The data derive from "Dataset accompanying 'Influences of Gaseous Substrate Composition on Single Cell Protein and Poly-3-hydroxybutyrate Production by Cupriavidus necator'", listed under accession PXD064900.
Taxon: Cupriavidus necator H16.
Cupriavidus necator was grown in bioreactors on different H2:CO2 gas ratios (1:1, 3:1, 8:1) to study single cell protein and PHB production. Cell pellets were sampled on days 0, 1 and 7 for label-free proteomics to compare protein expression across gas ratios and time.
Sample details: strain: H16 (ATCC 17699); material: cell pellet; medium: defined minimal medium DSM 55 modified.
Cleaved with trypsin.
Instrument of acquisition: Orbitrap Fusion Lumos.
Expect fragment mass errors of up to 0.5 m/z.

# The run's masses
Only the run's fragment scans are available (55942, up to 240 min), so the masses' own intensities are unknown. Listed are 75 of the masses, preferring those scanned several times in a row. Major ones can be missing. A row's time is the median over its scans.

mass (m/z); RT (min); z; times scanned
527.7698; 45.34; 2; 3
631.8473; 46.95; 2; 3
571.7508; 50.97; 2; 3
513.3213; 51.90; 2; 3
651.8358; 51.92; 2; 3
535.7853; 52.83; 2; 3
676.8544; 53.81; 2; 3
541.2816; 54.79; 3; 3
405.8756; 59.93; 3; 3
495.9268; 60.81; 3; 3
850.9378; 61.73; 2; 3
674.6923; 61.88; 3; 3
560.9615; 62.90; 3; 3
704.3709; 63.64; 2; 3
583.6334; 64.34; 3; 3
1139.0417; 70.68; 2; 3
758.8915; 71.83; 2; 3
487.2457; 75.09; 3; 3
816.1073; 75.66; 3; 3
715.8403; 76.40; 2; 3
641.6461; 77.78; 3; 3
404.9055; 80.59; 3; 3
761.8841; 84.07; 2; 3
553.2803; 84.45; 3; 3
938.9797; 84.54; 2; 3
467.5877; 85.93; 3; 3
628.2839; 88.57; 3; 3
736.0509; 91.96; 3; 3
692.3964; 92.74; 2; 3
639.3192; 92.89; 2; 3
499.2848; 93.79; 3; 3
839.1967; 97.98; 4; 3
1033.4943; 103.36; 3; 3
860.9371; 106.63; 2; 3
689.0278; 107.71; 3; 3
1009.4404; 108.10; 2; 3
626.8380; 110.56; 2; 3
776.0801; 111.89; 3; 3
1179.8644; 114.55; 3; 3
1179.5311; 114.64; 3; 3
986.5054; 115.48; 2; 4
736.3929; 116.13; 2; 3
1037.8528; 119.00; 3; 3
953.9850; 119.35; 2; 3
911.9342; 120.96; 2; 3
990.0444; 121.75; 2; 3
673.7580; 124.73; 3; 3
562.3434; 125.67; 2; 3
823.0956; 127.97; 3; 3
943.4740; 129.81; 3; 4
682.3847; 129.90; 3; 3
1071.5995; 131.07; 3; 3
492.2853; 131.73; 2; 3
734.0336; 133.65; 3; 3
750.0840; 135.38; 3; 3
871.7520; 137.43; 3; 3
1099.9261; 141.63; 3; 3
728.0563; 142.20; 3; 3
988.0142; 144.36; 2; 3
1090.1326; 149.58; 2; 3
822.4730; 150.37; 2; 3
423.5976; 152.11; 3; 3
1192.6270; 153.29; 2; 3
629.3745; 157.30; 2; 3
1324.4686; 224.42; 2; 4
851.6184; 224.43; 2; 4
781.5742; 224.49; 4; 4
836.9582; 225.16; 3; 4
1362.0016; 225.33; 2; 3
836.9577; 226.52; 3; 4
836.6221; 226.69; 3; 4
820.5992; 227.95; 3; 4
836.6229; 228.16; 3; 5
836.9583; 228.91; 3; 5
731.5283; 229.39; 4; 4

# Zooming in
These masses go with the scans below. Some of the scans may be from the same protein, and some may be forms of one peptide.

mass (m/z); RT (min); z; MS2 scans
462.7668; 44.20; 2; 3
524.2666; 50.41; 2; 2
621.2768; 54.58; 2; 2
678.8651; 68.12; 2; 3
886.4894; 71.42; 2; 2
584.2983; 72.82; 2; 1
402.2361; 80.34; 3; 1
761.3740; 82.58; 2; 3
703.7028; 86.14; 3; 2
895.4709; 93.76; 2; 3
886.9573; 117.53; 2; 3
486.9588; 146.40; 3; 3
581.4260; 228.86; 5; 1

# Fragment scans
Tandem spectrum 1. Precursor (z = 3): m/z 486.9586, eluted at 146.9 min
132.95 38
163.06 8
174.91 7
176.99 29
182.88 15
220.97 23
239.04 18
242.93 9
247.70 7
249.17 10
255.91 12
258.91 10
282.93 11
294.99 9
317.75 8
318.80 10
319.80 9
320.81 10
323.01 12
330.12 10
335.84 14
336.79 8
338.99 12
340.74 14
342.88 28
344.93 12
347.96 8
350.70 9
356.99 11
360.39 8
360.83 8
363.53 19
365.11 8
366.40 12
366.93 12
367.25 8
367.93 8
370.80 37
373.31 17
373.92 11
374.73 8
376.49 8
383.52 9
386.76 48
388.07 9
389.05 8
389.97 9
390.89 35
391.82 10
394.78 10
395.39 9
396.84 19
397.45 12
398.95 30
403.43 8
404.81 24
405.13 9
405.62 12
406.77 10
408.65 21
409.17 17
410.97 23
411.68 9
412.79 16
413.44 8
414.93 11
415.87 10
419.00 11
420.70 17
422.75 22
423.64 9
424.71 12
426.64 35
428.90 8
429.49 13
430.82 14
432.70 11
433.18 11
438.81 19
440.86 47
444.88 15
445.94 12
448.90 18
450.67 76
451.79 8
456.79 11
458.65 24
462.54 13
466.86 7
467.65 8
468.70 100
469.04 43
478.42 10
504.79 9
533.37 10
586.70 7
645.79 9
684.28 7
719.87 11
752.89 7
Marked peaks: nothing assigned
Call: unidentified

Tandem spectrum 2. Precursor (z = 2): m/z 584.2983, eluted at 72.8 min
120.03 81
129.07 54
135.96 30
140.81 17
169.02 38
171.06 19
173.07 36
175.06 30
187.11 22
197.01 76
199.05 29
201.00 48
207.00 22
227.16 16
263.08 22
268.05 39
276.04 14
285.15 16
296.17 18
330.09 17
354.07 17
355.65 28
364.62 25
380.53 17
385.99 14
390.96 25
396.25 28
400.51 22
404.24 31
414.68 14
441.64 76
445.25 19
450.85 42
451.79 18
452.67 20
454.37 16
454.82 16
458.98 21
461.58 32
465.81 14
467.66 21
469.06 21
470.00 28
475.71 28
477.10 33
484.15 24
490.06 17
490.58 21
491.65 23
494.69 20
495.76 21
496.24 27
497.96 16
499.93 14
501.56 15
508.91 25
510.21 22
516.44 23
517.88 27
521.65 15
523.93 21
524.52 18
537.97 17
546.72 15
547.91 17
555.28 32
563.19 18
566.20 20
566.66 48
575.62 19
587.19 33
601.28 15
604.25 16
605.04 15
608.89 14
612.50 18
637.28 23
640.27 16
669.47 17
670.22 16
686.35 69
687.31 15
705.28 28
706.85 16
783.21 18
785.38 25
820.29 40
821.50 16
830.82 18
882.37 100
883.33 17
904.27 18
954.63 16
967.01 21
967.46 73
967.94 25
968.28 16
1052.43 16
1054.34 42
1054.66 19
Marked peaks:
| m/z | ion |
|---|---|
| 404.24 | y4 |
| 604.25 | y6 |
| 705.28 | y7 |
| 820.29 | y8 |
| 967.46 | y9 |
| 1054.34 | y10 |
| 201.00 | b2 |
| 129.07 | y1-H2O |
| 330.09 | b3-H2O |
| 445.25 | b4-H2O |
| 173.07 | a2 |
| 120.03 | imm. F |
Call: LSFDTEASVAK [0.99]
From: Transaldolase (tal, Q0K979)

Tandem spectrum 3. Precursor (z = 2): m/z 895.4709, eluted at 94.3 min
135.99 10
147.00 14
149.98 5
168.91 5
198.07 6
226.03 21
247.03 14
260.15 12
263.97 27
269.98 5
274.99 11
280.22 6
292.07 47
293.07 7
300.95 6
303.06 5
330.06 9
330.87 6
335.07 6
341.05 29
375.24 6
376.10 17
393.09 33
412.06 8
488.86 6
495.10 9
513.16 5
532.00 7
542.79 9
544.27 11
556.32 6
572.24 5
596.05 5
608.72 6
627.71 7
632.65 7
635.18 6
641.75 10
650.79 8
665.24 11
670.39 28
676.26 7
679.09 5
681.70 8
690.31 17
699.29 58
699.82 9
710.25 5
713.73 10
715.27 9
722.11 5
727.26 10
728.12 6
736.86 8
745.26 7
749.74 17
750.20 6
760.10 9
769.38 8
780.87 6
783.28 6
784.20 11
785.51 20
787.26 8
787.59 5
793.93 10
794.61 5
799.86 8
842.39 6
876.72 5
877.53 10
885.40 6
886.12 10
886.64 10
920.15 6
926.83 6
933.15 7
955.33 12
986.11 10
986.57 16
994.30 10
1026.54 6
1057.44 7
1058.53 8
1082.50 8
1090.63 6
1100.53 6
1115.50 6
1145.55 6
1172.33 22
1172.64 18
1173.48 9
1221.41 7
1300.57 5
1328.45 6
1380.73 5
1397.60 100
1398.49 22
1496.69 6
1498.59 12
Marked peaks:
| m/z | ion |
|---|---|
| 147.00 | y1 |
| 260.15 | y2 |
| 670.39 | y6 |
| 784.20 | y7 |
| 885.40 | y8 |
| 986.57 | y9 |
| 1057.44 | y10 |
| 1172.33 | y11 |
| 1300.57 | y12 |
| 650.79 | y12^2+ |
| 1397.60 | y13 |
| 699.29 | y13^2+ |
| 1498.59 | y14 |
| 749.74 | y14^2+ |
| 292.07 | b2 |
| 393.09 | b3 |
| 556.32 | y5-NH3 |
| 1380.73 | y13-NH3 |
| 690.31 | y13-H2O^2+ |
| 274.99 | b2-NH3 |
| 375.24 | b3-H2O |
| 376.10 | b3-NH3 |
| 715.27 | b6-H2O |
| 787.26 | b7-NH3 |
| 263.97 | a2 |
| 886.64 | parent-H2O^2+ |
| 135.99 | imm. Y |
| 1398.49 | y13 M+1 |
Call: QYTPQDATTNPSLILK [0.99]
From: Transaldolase (tal, Q0K979)

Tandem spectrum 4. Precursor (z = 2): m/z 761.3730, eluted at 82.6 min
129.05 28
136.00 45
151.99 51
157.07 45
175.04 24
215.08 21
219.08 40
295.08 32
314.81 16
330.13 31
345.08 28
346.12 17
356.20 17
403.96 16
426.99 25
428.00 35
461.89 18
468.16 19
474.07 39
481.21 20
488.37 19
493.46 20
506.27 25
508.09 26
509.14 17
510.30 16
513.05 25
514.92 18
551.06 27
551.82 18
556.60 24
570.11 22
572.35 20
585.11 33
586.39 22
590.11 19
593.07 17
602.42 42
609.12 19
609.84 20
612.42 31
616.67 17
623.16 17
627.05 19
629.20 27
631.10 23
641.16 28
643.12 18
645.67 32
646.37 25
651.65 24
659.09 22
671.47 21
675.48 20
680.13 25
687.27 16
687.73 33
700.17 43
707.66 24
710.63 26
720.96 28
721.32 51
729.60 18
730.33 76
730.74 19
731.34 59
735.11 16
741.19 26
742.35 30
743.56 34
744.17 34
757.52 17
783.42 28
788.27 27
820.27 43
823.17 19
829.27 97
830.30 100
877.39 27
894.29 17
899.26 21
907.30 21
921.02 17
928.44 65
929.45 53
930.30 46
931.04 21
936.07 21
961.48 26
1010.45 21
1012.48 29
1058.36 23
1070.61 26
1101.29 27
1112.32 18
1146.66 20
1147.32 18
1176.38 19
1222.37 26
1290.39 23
Marked peaks:
| m/z | ion |
|---|---|
| 175.04 | y1 |
| 345.08 | y3 |
| 474.07 | y4 |
| 602.42 | y5 |
| 730.33 | y6 |
| 829.27 | y7 |
| 928.44 | y8 |
| 1222.37 | y10 |
| 1290.39 | b11 |
| 215.08 | y2-NH3 |
| 157.07 | a2 |
Call: ALDM(ox)M(ox)VVQQELGR [0.99]
From: Acyl-CoA dehydrogenase (H16_A1068, Q0KCR2)

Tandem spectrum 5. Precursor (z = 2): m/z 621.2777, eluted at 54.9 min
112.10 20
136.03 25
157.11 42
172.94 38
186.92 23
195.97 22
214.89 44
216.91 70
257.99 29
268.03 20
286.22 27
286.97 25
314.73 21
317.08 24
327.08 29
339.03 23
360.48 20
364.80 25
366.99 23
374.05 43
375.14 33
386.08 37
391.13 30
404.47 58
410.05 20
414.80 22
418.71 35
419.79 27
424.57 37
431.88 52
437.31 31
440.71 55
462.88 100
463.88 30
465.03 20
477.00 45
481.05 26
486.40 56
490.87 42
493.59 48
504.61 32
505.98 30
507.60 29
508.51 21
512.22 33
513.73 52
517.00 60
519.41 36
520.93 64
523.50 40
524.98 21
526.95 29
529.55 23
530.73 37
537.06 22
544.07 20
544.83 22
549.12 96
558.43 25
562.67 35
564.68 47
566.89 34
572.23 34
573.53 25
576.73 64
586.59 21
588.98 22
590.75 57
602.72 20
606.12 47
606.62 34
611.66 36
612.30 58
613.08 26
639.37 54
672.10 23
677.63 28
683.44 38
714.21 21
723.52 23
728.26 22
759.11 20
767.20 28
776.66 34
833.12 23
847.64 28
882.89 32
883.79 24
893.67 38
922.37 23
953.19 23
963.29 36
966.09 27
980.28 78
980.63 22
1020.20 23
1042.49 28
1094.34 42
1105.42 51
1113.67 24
Marked peaks:
| m/z | ion |
|---|---|
| 606.12 | y5 |
| 833.12 | y7 |
| 980.28 | y8 |
| 490.87 | y8^2+ |
| 1094.34 | y9 |
| 257.99 | y2-NH3 |
| 505.98 | b4-NH3 |
| 612.30 | parent-H2O^2+ |
Call: M(ox)NFNLSDEQK [0.60]
From: Acyl-CoA dehydrogenase (H16_A1068, Q0KCR2), if the peptide is right

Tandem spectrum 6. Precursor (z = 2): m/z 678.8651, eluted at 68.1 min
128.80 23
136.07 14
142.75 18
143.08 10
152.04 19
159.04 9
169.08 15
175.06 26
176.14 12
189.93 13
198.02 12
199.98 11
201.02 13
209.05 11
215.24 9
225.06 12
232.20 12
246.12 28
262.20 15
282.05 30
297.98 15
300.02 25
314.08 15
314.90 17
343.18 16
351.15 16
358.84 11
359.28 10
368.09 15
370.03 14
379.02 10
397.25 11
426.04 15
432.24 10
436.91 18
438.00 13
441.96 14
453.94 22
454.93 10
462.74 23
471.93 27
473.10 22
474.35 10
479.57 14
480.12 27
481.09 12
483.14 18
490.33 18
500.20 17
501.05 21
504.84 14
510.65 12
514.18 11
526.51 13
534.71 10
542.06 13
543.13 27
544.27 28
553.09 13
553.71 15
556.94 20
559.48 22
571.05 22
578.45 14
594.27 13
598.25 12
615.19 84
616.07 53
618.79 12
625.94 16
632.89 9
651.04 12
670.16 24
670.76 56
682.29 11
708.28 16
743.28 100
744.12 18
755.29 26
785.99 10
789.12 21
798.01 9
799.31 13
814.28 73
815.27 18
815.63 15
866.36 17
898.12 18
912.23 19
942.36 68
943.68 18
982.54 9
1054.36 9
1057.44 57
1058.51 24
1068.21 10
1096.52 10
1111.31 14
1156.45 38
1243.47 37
Marked peaks:
| m/z | ion |
|---|---|
| 175.06 | y1 |
| 246.12 | y2 |
| 473.10 | y4 |
| 544.27 | y5 |
| 615.19 | y6 |
| 743.28 | y7 |
| 814.28 | y8 |
| 942.36 | y9 |
| 1057.44 | y10 |
| 1156.45 | y11 |
| 1243.47 | y12 |
| 201.02 | b2 |
| 300.02 | b3 |
| 543.13 | b5 |
| 282.05 | b3-H2O |
| 670.76 | parent-NH3^2+ |
| 744.12 | y7 M+1 |
| 815.27 | y8 M+1 |
| 1058.51 | y10 M+1 |
Call: LSVDQAQAANIAR [0.99]
From: Transaldolase (tal, Q0K979)

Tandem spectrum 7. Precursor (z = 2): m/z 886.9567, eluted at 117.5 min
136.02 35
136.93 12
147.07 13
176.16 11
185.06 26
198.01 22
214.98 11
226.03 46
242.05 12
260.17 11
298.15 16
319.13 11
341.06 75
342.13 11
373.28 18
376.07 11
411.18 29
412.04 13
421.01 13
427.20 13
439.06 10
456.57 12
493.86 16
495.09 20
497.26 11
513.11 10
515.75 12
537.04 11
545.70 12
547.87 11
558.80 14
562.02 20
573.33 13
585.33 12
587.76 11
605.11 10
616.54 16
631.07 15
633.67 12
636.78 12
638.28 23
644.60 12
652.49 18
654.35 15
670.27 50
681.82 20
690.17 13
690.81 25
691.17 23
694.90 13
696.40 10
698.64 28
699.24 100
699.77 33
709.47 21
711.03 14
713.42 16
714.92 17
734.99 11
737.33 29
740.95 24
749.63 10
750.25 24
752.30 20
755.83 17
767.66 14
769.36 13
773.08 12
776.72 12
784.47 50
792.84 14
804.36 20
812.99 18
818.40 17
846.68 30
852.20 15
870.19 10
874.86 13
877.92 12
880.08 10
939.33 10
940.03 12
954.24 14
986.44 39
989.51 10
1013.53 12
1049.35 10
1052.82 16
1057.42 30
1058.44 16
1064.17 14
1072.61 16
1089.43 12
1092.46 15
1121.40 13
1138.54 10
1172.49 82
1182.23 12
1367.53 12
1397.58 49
Against scan 3, the neutral mass is about 17.03 Da lighter. Shared peaks include scan 3's y2, y6, y7, y9, y10, y11, y13 and y13^2+. Moved by the same mass: that scan's b3 to 376.07.
Marked peaks:
| m/z | ion |
|---|---|
| 147.07 | y1 |
| 260.17 | y2 |
| 373.28 | y3 |
| 573.33 | y5 |
| 670.27 | y6 |
| 784.47 | y7 |
| 986.44 | y9 |
| 493.86 | y9^2+ |
| 1057.42 | y10 |
| 1172.49 | y11 |
| 1397.58 | y13 |
| 699.24 | y13^2+ |
| 376.07 | b3 |
| 242.05 | y2-H2O |
| 870.19 | b8-H2O |
| 877.92 | parent-H2O^2+ |
| 136.02 | imm. Y |
| 1058.44 | y10 M+1 |
Call: (pyro)-QYTPQDATTNPSLILK [0.99]
From: Transaldolase (tal, Q0K979)

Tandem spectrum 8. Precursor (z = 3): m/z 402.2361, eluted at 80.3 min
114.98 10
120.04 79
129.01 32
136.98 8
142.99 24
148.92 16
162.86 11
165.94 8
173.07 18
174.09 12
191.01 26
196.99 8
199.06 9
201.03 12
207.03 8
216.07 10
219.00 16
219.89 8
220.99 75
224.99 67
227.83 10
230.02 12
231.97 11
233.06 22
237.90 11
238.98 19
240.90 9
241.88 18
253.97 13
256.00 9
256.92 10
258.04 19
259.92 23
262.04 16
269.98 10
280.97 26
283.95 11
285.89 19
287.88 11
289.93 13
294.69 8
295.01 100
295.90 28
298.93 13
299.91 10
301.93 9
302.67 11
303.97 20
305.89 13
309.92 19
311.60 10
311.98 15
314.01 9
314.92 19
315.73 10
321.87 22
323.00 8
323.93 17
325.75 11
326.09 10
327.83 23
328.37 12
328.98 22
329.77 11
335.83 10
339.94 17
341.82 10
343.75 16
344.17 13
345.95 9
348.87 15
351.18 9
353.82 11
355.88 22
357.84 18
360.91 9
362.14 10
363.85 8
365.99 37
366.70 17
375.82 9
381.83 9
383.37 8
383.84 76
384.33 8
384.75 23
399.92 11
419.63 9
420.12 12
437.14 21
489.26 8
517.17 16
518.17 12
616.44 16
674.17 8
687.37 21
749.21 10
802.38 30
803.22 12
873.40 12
Marked peaks:
| m/z | ion |
|---|---|
| 616.44 | y5 |
| 687.37 | y6 |
| 802.38 | y7 |
| 873.40 | y8 |
| 295.01 | b6^2+ |
| 129.01 | y1-H2O |
| 120.04 | imm. F |
| 803.22 | y7 M+1 |
Call: LFAADAVKLEK [0.90]
From: Transaldolase (tal, Q0K979)

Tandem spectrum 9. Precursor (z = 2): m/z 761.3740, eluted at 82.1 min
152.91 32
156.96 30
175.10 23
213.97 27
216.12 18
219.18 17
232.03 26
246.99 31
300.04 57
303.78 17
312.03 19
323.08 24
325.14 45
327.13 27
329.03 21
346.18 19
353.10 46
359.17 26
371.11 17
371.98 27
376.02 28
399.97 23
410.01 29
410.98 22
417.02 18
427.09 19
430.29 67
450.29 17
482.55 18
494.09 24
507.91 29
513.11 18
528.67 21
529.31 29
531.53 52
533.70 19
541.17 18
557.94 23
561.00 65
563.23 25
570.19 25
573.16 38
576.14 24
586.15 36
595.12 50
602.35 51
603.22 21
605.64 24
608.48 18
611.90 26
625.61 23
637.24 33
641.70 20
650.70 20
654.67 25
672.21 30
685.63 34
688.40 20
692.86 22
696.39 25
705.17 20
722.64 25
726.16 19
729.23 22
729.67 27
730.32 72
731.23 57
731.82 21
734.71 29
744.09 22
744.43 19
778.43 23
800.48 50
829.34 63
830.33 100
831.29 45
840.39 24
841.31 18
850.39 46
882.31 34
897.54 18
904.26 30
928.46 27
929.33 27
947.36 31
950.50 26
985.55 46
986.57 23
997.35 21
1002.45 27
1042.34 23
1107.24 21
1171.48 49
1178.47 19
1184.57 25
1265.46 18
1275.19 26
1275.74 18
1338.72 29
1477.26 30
The same precursor as scan 4. Recurring here: that scan's y1, y5, y6, y7 and y8.
Marked peaks:
| m/z | ion |
|---|---|
| 175.10 | y1 |
| 232.03 | y2 |
| 602.35 | y5 |
| 730.32 | y6 |
| 829.34 | y7 |
| 928.46 | y8 |
| 611.90 | y10^2+ |
| 300.04 | b3 |
| 213.97 | y2-H2O |
| 327.13 | y3-H2O |
| 576.14 | b5-H2O |
| 156.96 | a2 or y1-H2O |
| 603.22 | y5 M+1 |
Call: ALDM(ox)M(ox)VVQQELGR [0.90]
From: Acyl-CoA dehydrogenase (H16_A1068, Q0KCR2)

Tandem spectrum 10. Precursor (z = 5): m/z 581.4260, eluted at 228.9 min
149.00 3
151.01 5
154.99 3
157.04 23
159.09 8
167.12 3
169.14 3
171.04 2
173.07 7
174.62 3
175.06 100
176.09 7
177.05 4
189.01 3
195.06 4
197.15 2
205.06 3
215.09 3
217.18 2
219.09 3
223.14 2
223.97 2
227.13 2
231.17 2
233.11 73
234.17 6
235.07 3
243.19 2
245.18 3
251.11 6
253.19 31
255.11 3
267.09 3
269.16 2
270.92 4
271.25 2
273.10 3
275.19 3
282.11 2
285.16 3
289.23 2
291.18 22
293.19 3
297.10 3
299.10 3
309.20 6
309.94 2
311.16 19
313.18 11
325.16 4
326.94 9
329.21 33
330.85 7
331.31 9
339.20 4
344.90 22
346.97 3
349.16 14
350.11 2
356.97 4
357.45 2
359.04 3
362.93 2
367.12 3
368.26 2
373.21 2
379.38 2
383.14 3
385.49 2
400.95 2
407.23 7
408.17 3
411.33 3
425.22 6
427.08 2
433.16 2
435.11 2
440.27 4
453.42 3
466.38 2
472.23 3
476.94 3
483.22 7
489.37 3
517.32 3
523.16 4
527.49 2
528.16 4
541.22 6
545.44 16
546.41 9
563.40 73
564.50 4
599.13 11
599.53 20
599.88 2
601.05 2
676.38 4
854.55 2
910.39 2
Marked peaks: nothing assigned
Call: none found

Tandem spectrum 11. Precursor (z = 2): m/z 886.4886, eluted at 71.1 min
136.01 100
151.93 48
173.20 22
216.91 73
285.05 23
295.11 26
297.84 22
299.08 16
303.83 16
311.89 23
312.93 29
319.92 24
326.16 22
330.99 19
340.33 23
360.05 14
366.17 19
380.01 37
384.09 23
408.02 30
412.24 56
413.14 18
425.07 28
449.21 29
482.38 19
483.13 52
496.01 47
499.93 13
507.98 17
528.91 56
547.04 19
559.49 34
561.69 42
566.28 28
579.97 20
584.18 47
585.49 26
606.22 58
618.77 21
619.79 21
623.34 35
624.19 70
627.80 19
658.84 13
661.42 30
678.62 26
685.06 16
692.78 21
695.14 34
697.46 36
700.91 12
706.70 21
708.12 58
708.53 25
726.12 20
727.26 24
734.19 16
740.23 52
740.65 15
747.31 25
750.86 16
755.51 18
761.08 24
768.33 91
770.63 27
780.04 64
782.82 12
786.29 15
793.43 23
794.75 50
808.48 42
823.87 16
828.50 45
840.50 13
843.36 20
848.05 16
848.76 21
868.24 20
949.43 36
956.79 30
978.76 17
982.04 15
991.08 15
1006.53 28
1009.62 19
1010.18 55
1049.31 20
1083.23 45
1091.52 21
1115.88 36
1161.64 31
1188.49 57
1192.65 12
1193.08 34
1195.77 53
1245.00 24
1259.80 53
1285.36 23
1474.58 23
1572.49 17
Marked peaks:
| m/z | ion |
|---|---|
| 585.49 | y7 |
| 949.43 | y11 |
| 1091.52 | y13 |
| 1188.49 | y14 |
| 1259.80 | y15 |
| 1474.58 | y18 |
| 786.29 | y19^2+ |
| 297.84 | b3 |
| 584.18 | b7 |
| 408.02 | b5-H2O |
| 566.28 | b7-H2O |
| 734.19 | b9-H2O |
| 173.20 | a2 |
Call: TVPGASAPAAAPVPAPAAGKA [0.90]
From: Ferrous iron transporter B (pilN2, Q0K664)

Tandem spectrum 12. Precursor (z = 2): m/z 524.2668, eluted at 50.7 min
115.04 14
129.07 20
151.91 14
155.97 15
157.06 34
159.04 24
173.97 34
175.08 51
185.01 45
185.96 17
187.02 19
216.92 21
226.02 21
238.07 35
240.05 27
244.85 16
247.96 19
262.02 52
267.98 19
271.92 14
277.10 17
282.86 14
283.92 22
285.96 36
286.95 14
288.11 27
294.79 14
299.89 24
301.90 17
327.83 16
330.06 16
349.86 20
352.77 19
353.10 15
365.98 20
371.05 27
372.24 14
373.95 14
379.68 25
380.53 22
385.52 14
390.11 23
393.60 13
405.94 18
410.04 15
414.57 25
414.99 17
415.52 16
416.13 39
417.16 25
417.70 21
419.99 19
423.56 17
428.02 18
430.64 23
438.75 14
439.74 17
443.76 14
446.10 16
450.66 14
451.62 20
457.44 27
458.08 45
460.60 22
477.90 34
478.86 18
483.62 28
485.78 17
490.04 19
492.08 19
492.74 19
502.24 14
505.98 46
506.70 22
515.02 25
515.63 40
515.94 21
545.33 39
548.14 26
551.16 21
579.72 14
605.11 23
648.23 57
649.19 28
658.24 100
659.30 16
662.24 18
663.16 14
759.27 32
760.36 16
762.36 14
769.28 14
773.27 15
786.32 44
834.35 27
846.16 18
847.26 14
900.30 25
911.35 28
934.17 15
Marked peaks:
| m/z | ion |
|---|---|
| 175.08 | y1 |
| 288.11 | y2 |
| 416.13 | y3 |
| 545.33 | y4 |
| 658.24 | y5 |
| 786.32 | y6 |
| 262.02 | b2 |
| 390.11 | b3 |
| 157.06 | y1-H2O |
| 515.63 | parent-H2O^2+ |
| 659.30 | y5 M+1 |
Call: M(ox)NQLEQLR [0.99]
From: Transaldolase (tal, Q0K979)

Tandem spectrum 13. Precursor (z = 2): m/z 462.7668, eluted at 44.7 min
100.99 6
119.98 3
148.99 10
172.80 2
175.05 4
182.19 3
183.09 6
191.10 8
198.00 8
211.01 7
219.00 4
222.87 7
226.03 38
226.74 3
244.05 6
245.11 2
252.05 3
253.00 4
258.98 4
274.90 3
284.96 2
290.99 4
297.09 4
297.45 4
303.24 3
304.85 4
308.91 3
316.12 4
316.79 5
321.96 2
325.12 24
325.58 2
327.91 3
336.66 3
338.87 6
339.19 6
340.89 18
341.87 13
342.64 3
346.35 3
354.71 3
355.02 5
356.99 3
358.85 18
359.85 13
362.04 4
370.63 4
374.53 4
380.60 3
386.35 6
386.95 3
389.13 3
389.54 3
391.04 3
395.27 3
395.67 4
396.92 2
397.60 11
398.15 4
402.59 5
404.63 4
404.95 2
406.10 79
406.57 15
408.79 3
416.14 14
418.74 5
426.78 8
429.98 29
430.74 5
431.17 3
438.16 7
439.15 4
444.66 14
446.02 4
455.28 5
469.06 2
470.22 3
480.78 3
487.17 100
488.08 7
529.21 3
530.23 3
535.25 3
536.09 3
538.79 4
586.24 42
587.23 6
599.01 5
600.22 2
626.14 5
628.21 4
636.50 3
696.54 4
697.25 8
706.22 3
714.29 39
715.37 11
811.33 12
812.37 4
Marked peaks:
| m/z | ion |
|---|---|
| 175.05 | y1 |
| 487.17 | y5 |
| 586.24 | y6 |
| 714.29 | y7 |
| 811.33 | y8 |
| 406.10 | y8^2+ |
| 211.01 | b2 |
| 339.19 | b3 |
| 438.16 | b4 |
| 535.25 | b5 |
| 697.25 | y7-NH3 |
| 183.09 | a2 |
| 488.08 | y5 M+1 |
| 587.23 | y6 M+1 |
| 715.37 | y7 M+1 |
| 812.37 | y8 M+1 |
Call: IPQVPAGSR [0.98]
From: fructose-bisphosphatase (PHG027, Q7WXT9)

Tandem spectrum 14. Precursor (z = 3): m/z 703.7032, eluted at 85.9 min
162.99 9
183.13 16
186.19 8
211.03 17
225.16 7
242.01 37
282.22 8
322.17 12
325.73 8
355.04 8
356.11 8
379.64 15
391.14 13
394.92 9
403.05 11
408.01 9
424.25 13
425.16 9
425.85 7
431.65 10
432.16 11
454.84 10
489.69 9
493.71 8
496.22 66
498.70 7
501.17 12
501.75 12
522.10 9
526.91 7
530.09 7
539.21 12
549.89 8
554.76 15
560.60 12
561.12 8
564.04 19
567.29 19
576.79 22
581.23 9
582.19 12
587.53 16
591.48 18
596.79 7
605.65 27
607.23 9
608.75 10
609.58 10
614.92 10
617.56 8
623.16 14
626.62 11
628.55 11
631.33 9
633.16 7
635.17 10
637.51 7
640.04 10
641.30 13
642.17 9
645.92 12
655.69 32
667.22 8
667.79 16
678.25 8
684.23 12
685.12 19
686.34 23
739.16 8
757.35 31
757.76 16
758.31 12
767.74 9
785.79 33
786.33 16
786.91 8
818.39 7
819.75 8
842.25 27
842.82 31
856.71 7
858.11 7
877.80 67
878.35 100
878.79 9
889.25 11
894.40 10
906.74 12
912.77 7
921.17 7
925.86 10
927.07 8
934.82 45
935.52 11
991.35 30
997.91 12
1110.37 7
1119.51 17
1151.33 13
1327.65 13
Marked peaks:
| m/z | ion |
|---|---|
| 1327.65 | y13 |
| 757.35 | y15^2+ |
| 785.79 | y16^2+ |
| 842.82 | y17^2+ |
| 878.35 | y18^2+ |
| 934.82 | y19^2+ |
| 242.01 | b3 |
| 355.04 | b4 |
| 539.21 | b6 |
| 818.39 | b18^2+ |
| 655.69 | y20^3+ or y13-H2O^2+ |
Call: GSPLALGGEAAGRDVPGEIQSK [0.80]
From: fructose-bisphosphatase (PHG027, Q7WXT9), if the peptide is right

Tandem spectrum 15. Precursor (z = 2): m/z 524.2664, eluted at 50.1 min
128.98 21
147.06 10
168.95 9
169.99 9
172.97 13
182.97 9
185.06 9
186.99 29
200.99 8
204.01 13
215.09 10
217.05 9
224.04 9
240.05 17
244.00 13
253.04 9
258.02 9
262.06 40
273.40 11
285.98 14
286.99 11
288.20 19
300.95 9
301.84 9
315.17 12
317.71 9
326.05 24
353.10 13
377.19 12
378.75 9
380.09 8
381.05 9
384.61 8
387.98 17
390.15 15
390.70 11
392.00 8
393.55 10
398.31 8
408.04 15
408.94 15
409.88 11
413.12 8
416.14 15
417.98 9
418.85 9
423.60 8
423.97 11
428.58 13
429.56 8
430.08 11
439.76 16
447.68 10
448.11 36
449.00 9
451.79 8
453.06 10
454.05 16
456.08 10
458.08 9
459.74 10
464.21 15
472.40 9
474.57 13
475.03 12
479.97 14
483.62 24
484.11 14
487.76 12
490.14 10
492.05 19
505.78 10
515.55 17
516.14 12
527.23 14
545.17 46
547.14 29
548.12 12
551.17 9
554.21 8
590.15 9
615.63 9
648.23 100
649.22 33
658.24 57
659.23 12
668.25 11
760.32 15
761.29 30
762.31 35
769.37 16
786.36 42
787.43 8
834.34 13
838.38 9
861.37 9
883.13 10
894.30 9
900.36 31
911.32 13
Same precursor as scan 12. Recurring here: that scan's b2, b3, y2, y3, y4, y5 and y6.
Marked peaks:
| m/z | ion |
|---|---|
| 288.20 | y2 |
| 416.14 | y3 |
| 545.17 | y4 |
| 658.24 | y5 |
| 786.36 | y6 |
| 900.36 | y7 |
| 262.06 | b2 |
| 390.15 | b3 |
| 760.32 | b6 |
| 398.31 | y3-H2O |
| 527.23 | y4-H2O |
| 384.61 | y6-H2O^2+ |
| 244.00 | b2-H2O |
| 659.23 | y5 M+1 |
| 787.43 | y6 M+1 |
Call: M(ox)NQLEQLR [0.99]
From: Transaldolase (tal, Q0K979)

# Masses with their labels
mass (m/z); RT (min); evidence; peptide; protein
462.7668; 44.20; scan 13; IPQVPAGSR; PHG027
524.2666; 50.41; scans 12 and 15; M(ox)NQLEQLR; tal
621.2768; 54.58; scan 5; M(ox)NFNLSDEQK (uncertain); Acyl-CoA dehydrogenase (Q0KCR2), if the peptide is right
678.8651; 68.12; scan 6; LSVDQAQAANIAR; tal
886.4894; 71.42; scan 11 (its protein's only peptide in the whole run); TVPGASAPAAAPVPAPAAGKA; pilN2 (rests on one peptide)
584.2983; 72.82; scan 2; LSFDTEASVAK; tal
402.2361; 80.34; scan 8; LFAADAVKLEK; tal
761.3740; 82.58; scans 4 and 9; ALDM(ox)M(ox)VVQQELGR; Acyl-CoA dehydrogenase (Q0KCR2)
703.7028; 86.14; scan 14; GSPLALGGEAAGRDVPGEIQSK (uncertain); PHG027, if the peptide is right
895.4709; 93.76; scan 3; QYTPQDATTNPSLILK; tal
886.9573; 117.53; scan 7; (pyro)-QYTPQDATTNPSLILK; tal
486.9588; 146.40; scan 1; not assigned; -
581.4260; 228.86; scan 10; not assigned; -

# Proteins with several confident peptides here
- Scans 2, 3, 6, 7, 8, 12 and 15: 5 peptides of Transaldolase (tal, Q0K979). These scans cover residues 1-8, 25-40, 95-105, 261-273 and 301-311 of its 318 residues.